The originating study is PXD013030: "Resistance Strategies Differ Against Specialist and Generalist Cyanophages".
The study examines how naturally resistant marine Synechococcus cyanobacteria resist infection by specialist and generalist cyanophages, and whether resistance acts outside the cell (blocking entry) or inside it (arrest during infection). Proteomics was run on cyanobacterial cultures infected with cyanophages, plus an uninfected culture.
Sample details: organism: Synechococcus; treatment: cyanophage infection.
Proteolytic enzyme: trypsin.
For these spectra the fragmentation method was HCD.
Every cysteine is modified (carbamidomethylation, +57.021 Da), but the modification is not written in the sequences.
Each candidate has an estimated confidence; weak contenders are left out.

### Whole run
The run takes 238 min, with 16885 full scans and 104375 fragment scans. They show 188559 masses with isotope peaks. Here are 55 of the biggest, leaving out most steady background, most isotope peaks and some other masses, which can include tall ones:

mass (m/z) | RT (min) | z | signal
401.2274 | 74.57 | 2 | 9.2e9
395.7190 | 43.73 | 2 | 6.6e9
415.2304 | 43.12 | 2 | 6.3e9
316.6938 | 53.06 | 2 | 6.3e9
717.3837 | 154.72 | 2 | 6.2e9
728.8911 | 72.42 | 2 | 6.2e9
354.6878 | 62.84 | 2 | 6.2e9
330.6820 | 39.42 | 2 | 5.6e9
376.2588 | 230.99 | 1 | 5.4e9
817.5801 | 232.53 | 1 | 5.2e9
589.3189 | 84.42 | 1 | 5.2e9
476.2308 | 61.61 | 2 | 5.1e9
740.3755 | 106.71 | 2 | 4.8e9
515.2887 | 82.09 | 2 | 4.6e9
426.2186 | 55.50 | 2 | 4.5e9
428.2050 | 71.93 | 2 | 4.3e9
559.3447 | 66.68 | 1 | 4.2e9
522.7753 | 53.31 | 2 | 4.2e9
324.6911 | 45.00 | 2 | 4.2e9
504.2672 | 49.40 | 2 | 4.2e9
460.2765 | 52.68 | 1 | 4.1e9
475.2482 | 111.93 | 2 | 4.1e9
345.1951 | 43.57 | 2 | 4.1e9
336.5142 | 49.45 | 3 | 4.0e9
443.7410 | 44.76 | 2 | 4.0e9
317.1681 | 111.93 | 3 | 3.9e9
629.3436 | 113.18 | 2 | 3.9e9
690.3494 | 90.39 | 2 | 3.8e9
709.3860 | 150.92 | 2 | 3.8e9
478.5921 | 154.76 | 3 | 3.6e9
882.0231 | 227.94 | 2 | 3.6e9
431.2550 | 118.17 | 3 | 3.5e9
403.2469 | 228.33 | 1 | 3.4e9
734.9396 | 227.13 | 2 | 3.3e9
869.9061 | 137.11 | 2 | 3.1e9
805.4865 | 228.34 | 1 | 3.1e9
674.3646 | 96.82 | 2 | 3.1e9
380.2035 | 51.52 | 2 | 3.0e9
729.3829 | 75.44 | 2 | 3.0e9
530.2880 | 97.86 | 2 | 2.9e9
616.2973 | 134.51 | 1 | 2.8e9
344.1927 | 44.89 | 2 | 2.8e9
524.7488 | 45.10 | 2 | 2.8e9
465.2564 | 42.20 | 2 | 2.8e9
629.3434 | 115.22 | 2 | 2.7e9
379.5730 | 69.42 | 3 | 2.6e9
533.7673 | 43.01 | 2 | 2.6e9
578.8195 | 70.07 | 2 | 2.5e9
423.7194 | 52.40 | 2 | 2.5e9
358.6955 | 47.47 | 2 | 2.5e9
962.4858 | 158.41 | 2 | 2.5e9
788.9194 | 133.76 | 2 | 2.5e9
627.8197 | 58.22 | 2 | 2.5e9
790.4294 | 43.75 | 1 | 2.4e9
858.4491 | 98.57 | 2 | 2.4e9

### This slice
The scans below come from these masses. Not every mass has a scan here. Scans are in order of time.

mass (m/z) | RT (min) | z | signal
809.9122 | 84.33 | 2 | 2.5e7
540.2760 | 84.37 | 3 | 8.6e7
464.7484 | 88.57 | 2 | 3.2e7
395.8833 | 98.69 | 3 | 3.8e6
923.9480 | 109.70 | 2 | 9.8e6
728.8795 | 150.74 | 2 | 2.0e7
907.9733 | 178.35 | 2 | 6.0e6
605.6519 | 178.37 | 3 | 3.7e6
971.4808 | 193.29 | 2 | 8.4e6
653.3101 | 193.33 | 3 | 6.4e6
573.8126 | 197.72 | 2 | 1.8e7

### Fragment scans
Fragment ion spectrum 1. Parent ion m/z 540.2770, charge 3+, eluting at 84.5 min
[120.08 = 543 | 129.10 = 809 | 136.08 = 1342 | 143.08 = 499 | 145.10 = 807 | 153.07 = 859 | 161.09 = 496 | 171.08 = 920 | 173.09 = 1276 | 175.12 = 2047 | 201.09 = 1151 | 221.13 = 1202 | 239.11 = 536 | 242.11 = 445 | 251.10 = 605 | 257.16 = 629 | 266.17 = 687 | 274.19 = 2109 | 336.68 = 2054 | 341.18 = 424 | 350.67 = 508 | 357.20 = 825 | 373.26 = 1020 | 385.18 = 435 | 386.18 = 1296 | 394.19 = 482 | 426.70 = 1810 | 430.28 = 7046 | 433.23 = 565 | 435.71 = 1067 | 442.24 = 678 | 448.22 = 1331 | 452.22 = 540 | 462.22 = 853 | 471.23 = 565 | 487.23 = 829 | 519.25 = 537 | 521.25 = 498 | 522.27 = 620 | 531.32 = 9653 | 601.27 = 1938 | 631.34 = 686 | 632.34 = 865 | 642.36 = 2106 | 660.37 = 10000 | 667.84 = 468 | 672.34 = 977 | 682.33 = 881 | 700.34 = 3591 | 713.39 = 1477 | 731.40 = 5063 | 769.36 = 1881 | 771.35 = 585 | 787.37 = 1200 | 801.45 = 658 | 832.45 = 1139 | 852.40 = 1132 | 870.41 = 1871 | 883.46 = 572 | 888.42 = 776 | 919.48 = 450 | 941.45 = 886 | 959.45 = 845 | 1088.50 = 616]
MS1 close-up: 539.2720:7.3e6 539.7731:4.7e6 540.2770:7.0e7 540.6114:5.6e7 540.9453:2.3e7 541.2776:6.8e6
Top hit: TFHTGGVSTAETGVVR
Estimated confidence: 99%
Fragment matches:
| m/z | ion |
|---|---|
| 175.12 | y1 |
| 274.19 | y2 |
| 373.26 | y3 |
| 430.28 | y4 |
| 531.32 | y5 |
| 266.17 | y5^2+ |
| 660.37 | y6 |
| 731.40 | y7 |
| 832.45 | y8 |
| 919.48 | y9 |
| 386.18 | b3 |
| 487.23 | b4 |
| 601.27 | b6 |
| 700.34 | b7 |
| 350.67 | b7^2+ |
| 787.37 | b8 |
| 394.19 | b8^2+ |
| 888.42 | b9 |
| 959.45 | b10 |
| 1088.50 | b11 |
| 257.16 | y2-17 |
| 642.36 | y6-18 |
| 713.39 | y7-18 |
| 357.20 | y7-18^2+ |
| 682.33 | b7-18 |
| 769.36 | b8-18 |
| 385.18 | b8-18^2+ |
| 870.41 | b9-18 |
| 435.71 | b9-18^2+ |
| 941.45 | b10-18 |
| 471.23 | b10-18^2+ |
| 221.13 | a2 |
| 672.34 | a7 |
| 145.10 | int TA-28 |
| 173.09 | int TA |
| 201.09 | int AE |
| 239.11 | int HT |
| 120.08 | immonium F |

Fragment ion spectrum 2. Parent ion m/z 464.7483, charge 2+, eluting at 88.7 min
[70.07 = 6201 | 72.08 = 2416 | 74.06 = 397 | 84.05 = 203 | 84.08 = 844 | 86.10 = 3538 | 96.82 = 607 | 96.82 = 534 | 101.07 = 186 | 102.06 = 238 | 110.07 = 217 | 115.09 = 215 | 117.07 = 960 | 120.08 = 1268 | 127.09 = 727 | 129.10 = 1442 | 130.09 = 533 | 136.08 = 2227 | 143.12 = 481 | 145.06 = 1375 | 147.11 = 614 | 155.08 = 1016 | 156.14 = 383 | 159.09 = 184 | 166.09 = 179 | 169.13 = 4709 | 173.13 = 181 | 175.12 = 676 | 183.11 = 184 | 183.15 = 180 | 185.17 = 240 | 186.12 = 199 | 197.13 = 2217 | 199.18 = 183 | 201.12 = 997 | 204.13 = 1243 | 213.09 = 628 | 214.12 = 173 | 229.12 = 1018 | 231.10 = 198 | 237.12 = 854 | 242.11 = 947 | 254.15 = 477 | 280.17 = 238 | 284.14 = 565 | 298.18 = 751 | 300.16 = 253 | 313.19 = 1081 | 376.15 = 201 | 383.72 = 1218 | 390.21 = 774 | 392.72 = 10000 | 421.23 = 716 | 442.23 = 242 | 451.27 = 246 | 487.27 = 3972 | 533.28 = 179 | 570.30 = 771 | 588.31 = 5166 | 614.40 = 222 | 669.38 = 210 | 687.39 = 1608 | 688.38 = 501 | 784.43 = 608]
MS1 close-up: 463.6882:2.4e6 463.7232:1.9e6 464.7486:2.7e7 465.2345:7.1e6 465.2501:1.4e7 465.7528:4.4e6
Top hit: SGPVTPWGK
Estimated confidence: 99%
Fragment matches:
| m/z | ion |
|---|---|
| 147.11 | y1 |
| 204.13 | y2 |
| 390.21 | y3 |
| 487.27 | y4 |
| 588.31 | y5 |
| 687.39 | y6 |
| 784.43 | y7 |
| 392.72 | y7^2+ |
| 421.23 | y8^2+ |
| 145.06 | b2 |
| 242.11 | b3 |
| 442.23 | b5 |
| 129.10 | y1-18 |
| 130.09 | y1-17 |
| 186.12 | y2-18 |
| 570.30 | y5-18 |
| 669.38 | y6-18 |
| 383.72 | y7-18^2+ |
| 117.07 | a2 |
| 214.12 | a3 |
| 127.09 | int GP-28 |
| 155.08 | int GP |
| 169.13 | int PV-28 |
| 173.13 | int VT-28 |
| 183.11 | int VT-18 |
| 197.13 | int PV |
| 201.12 | int VT |
| 254.15 | int GPV |
| 280.17 | int PVT-18 |
| 284.14 | int PW |
| 298.18 | int PVT |
| 70.07 | immonium P |
| 72.08 | immonium V |
| 74.06 | immonium T |
| 84.08 | immonium K-17 |
| 159.09 | immonium W |

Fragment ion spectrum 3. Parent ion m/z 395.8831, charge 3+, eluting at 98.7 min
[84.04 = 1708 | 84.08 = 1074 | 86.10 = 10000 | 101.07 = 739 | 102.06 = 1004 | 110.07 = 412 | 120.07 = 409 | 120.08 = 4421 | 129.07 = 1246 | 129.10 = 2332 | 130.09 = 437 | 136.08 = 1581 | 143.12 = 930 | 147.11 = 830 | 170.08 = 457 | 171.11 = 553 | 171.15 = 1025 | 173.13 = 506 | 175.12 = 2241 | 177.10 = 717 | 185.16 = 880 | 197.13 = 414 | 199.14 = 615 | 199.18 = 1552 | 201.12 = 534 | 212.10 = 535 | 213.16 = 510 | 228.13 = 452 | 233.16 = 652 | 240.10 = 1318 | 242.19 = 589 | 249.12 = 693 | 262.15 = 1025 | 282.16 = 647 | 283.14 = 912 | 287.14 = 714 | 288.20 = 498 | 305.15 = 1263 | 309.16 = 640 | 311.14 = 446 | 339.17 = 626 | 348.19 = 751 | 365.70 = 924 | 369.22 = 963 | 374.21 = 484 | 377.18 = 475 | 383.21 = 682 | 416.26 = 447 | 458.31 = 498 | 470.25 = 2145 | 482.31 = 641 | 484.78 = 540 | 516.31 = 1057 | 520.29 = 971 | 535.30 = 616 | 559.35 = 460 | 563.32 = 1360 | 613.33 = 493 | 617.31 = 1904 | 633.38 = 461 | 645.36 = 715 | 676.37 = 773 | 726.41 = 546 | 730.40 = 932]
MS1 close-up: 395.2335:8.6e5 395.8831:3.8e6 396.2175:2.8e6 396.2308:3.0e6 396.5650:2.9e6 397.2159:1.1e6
Top hit: EQVVLFSAHR
Estimated confidence: 99%
Fragment matches:
| m/z | ion |
|---|---|
| 175.12 | y1 |
| 383.21 | y3 |
| 470.25 | y4 |
| 617.31 | y5 |
| 309.16 | y5^2+ |
| 730.40 | y6 |
| 365.70 | y6^2+ |
| 520.29 | y9-17^2+ |
| 240.10 | b2-18 |
| 339.17 | b3-18 |
| 102.06 | a1 |
| 171.15 | int VV-28 |
| 185.16 | int VL-28 |
| 199.14 | int VV |
| 213.16 | int VL |
| 228.13 | int QV |
| 84.04 | immonium E-18 |
| 86.10 | immonium L/I |
| 101.07 | immonium Q |
| 110.07 | immonium H |
| 120.08 | immonium F |

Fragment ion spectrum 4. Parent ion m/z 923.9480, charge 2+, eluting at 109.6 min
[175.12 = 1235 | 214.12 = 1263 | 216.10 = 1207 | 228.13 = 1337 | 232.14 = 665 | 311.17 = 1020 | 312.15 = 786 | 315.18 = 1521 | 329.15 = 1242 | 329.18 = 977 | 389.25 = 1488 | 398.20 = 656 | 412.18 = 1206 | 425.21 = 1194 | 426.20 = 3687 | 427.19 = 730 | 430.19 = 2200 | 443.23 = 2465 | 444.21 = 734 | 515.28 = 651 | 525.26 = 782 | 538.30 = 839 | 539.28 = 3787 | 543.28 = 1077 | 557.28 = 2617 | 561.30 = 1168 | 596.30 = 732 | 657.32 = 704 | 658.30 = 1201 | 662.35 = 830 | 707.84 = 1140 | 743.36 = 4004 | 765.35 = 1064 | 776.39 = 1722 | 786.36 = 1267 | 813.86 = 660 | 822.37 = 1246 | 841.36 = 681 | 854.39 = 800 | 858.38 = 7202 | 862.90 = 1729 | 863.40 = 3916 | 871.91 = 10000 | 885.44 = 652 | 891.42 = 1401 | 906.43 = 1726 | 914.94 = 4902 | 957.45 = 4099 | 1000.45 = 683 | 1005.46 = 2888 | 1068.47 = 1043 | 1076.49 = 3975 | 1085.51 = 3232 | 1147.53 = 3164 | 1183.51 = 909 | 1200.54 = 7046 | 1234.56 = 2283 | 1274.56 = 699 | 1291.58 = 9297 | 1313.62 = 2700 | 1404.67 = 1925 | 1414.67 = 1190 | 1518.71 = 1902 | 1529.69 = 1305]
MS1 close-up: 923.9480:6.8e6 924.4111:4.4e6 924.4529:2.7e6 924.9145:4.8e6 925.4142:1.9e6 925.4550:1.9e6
Top hit: no peptide assigned

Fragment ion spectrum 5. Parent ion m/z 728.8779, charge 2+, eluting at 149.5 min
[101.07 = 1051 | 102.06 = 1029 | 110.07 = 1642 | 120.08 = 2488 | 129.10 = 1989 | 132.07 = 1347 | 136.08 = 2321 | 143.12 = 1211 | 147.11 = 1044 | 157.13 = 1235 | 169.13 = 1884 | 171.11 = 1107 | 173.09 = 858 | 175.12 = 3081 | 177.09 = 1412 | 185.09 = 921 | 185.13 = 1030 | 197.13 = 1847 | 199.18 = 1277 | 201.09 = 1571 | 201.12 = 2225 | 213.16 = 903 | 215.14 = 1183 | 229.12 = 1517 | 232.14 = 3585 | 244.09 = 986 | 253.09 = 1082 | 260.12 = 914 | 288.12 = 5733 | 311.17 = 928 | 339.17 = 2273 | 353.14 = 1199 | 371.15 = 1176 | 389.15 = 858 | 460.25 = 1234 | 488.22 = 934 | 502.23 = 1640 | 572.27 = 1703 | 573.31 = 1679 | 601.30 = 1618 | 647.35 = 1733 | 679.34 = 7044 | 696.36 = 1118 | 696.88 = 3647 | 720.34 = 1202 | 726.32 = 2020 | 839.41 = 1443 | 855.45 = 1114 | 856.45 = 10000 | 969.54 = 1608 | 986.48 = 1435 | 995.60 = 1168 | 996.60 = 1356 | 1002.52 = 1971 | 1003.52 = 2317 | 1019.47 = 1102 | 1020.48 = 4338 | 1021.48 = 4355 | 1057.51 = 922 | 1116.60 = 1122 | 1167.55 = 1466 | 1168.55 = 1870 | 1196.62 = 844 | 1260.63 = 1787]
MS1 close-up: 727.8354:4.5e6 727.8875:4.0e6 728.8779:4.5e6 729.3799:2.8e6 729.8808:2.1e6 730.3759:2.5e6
Top hit: VPSGM[Oxidation]LPALDLDGR
Estimated confidence: 99%
Fragment matches:
| m/z | ion |
|---|---|
| 175.12 | y1 |
| 232.14 | y2 |
| 460.25 | y4 |
| 856.45 | y8 |
| 969.54 | y9 |
| 1260.63 | y12 |
| 679.34 | y13^2+ |
| 197.13 | b2 |
| 488.22 | b5 |
| 601.30 | b6 |
| 1196.62 | y12-64 |
| 647.35 | y13-64^2+ |
| 169.13 | a2 |
| 573.31 | a6 |
| 696.88 | precursor-64^2+ |
| 389.15 | int PSGM[Oxidation] |

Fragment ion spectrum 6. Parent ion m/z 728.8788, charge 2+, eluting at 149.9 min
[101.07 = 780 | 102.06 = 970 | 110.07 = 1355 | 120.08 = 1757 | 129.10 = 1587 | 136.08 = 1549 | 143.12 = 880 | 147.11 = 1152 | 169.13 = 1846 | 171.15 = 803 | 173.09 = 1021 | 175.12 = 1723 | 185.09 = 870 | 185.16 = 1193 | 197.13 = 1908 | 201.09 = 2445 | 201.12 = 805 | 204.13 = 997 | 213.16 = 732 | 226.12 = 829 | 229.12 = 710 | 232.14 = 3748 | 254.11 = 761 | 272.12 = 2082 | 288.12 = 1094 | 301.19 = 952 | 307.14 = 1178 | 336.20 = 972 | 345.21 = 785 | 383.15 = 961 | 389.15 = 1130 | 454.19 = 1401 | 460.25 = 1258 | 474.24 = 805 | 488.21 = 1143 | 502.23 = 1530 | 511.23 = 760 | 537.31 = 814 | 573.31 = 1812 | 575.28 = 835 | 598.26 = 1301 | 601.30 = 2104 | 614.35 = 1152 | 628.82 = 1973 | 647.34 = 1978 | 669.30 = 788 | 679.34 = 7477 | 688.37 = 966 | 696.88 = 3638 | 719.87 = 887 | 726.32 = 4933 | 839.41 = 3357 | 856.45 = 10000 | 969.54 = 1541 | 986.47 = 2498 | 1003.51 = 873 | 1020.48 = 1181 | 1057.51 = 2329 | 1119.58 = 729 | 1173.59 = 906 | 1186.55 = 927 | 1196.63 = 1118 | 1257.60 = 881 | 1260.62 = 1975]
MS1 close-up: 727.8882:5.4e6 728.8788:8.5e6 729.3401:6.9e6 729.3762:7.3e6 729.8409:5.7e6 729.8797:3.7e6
The same precursor as scan 5 and at about the same time. The peaks in common include scan 5's b6, y1, y2, y4, y8, y9, y12 and y13^2+.
Top hit: VPSGM[Oxidation]LPALDLDGR
Estimated confidence: 99%
Fragment matches:
| m/z | ion |
|---|---|
| 175.12 | y1 |
| 232.14 | y2 |
| 460.25 | y4 |
| 575.28 | y5 |
| 688.37 | y6 |
| 856.45 | y8 |
| 969.54 | y9 |
| 1173.59 | y11 |
| 1260.62 | y12 |
| 679.34 | y13^2+ |
| 197.13 | b2 |
| 488.21 | b5 |
| 601.30 | b6 |
| 1196.63 | y12-64 |
| 647.34 | y13-64^2+ |
| 537.31 | b6-64 |
| 169.13 | a2 |
| 573.31 | a6 |
| 696.88 | precursor-64^2+ |
| 719.87 | precursor-18^2+ |
| 389.15 | int PSGM[Oxidation] |
| 502.23 | int PSGM[Oxidation]L |

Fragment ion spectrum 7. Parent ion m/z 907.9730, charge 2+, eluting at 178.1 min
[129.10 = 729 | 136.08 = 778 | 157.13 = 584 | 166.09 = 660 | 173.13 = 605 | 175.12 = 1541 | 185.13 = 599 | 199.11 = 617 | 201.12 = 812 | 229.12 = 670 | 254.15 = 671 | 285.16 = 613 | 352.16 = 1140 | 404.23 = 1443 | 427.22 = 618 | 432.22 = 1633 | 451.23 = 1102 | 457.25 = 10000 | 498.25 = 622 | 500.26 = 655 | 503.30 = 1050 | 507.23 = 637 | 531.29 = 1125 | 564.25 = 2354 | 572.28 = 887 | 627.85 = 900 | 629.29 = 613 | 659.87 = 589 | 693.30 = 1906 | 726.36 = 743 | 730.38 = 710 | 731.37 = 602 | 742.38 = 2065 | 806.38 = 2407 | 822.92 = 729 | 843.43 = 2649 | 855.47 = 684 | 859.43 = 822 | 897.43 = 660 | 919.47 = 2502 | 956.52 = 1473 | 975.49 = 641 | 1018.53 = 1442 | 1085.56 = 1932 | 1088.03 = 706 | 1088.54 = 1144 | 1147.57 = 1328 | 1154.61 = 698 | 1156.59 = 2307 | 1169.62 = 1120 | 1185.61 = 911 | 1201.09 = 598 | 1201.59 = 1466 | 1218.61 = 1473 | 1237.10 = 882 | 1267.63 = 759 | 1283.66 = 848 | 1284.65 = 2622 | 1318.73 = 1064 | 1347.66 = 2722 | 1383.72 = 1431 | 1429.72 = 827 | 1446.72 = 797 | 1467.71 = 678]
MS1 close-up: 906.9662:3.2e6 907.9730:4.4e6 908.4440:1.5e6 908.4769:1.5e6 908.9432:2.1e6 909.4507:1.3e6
Top hit: AGVGFVQAEITGLDPGQR
Estimated confidence: 99%
Fragment matches:
| m/z | ion |
|---|---|
| 175.12 | y1 |
| 457.25 | y4 |
| 572.28 | y5 |
| 742.38 | y7 |
| 843.43 | y8 |
| 956.52 | y9 |
| 1085.56 | y10 |
| 1156.59 | y11 |
| 1284.65 | y12 |
| 1383.72 | y13 |
| 285.16 | b4 |
| 432.22 | b5 |
| 531.29 | b6 |
| 730.38 | b8 |
| 859.43 | b9 |
| 1267.63 | y12-17 |
| 404.23 | a5 |
| 201.12 | int LD-28 |
| 229.12 | int LD |
Likely also present: GNPTVEAEVLLEGGAM[Oxidation]GR (2+), giving y5 507.23, y6 564.25, y7 693.30, y8 806.38, b9 897.43, y9 919.47, y10 1018.53, y11 1147.57, y12 1218.61, y13 1347.66, y14 1446.72

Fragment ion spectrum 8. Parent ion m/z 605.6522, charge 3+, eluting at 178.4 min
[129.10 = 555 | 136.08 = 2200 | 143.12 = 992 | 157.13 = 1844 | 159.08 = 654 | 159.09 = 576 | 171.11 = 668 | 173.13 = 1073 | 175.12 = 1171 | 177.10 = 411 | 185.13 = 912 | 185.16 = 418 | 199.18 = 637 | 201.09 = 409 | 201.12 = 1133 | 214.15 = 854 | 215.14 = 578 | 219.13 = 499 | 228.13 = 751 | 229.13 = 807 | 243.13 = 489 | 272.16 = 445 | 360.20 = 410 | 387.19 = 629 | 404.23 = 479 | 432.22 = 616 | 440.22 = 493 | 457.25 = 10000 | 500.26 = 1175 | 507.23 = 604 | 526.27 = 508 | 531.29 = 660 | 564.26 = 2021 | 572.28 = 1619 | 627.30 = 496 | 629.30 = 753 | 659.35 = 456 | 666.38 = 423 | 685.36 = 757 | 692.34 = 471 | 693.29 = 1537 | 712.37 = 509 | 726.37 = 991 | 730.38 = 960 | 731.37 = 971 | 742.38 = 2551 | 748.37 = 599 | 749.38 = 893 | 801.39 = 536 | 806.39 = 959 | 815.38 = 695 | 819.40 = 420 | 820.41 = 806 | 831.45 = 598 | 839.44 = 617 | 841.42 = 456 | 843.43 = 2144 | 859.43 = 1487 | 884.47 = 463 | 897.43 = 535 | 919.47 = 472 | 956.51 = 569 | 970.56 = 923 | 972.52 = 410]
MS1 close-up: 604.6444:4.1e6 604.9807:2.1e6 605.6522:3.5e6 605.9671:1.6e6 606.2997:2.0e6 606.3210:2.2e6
The same neutral mass as scan 7, in a different charge state and at about the same time. The peaks in common include scan 7's b6, b9, y1, y4, y5, y7, y8 and y9.
Top hit: AGVGFVQAEITGLDPGQR
Estimated confidence: 99%
Fragment matches:
| m/z | ion |
|---|---|
| 175.12 | y1 |
| 360.20 | y3 |
| 457.25 | y4 |
| 572.28 | y5 |
| 685.36 | y6 |
| 742.38 | y7 |
| 843.43 | y8 |
| 956.51 | y9 |
| 228.13 | b3 |
| 531.29 | b6 |
| 659.35 | b7 |
| 859.43 | b9 |
| 972.52 | b10 |
| 440.22 | y4-17 |
| 712.37 | b8-18 |
| 841.42 | b9-18 |
| 143.12 | int GL-28 |
| 159.08 | int TG |
| 171.11 | int GL |
| 201.09 | int AE |
| 215.14 | int IT |
| 243.13 | int EI |
| 272.16 | int ITG |
| 387.19 | int TGLD |

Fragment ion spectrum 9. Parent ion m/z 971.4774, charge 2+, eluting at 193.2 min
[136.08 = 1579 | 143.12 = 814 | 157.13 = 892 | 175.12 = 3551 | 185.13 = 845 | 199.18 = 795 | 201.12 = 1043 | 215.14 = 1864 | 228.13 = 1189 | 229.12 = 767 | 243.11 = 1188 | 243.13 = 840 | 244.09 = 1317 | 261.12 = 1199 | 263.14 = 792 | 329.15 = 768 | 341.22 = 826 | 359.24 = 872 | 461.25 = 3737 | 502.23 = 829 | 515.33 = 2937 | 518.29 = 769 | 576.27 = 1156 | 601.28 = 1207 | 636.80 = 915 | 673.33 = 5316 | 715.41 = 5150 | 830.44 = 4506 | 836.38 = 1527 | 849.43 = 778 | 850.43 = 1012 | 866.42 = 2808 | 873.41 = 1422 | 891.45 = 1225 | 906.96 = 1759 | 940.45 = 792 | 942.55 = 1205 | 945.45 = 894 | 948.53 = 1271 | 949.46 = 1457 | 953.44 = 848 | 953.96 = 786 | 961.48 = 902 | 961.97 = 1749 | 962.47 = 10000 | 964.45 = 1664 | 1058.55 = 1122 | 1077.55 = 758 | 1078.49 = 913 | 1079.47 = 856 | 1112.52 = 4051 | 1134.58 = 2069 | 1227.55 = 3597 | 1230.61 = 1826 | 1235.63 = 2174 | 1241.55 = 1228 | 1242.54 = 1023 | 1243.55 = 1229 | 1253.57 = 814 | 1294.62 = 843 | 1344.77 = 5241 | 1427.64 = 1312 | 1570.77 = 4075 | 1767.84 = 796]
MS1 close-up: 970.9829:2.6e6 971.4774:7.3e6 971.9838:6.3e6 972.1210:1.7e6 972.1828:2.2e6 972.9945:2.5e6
Top hit: none found

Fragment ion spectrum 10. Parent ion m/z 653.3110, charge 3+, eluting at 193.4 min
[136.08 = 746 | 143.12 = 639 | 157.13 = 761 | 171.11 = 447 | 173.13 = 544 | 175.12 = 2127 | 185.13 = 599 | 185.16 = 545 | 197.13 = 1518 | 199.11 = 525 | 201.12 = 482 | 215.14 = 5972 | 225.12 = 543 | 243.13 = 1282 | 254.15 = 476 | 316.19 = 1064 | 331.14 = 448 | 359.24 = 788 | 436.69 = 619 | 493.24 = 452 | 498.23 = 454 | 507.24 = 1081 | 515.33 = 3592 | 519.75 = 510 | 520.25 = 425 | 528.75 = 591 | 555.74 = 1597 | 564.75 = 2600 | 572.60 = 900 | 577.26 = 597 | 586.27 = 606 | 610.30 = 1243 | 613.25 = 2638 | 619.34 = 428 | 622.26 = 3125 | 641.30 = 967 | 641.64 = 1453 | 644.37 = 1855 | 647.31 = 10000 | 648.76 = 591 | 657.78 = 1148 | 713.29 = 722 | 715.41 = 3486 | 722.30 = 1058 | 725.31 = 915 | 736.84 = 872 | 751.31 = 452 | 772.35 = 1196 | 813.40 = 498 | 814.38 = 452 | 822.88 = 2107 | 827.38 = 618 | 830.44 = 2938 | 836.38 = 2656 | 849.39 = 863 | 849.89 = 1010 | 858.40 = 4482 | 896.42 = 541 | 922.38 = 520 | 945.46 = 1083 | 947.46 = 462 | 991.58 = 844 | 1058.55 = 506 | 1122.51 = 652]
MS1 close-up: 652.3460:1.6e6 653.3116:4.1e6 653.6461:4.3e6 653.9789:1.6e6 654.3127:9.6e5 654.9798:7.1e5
Top hit: no peptide assigned

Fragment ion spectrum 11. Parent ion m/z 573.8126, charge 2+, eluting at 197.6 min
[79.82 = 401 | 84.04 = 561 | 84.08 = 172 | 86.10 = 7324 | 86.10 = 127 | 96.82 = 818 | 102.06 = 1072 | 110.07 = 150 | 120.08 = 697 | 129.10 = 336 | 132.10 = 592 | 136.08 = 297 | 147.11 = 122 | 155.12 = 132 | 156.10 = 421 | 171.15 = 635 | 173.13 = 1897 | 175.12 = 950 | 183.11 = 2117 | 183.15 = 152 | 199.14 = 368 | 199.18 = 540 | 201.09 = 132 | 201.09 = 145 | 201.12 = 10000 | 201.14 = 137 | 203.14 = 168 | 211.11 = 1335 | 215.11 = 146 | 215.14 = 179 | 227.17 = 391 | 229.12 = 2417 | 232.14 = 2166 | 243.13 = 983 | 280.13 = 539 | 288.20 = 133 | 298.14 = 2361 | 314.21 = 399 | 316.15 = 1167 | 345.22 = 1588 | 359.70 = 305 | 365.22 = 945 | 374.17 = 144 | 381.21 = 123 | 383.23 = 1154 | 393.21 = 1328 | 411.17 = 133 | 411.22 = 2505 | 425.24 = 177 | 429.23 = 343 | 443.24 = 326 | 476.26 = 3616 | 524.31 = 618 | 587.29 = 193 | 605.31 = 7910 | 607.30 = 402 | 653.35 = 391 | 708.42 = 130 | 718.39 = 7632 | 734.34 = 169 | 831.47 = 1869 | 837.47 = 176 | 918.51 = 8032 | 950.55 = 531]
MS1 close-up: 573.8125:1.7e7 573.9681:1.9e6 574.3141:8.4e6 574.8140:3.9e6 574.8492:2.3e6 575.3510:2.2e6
Top hit: EVSLLEMIGR
Estimated confidence: 99%
Fragment matches:
| m/z | ion |
|---|---|
| 175.12 | y1 |
| 232.14 | y2 |
| 345.22 | y3 |
| 476.26 | y4 |
| 605.31 | y5 |
| 718.39 | y6 |
| 359.70 | y6^2+ |
| 831.47 | y7 |
| 918.51 | y8 |
| 229.12 | b2 |
| 316.15 | b3 |
| 429.23 | b4 |
| 215.11 | y2-17 |
| 587.29 | y5-18 |
| 211.11 | b2-18 |
| 298.14 | b3-18 |
| 411.22 | b4-18 |
| 524.31 | b5-18 |
| 653.35 | b6-18 |
| 102.06 | a1 |
| 201.12 | a2 |
| 199.18 | int LL-28 |
| 215.14 | int LE-28 |
| 227.17 | int LL |
| 243.13 | int LE |
| 314.21 | int SLL |
| 374.17 | int LEM |
| 84.04 | immonium E-18 |
| 86.10 | immonium L/I |

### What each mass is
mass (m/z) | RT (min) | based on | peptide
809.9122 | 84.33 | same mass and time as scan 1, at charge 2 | TFHTGGVSTAETGVVR
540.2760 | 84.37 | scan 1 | TFHTGGVSTAETGVVR
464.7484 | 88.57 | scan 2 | SGPVTPWGK
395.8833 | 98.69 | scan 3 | EQVVLFSAHR
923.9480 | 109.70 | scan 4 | unknown
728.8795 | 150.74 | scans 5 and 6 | VPSGM[Oxidation]LPALDLDGR
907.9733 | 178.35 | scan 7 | AGVGFVQAEITGLDPGQR
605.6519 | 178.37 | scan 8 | AGVGFVQAEITGLDPGQR
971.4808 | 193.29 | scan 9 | unknown
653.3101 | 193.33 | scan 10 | unknown
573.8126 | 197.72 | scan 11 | EVSLLEMIGR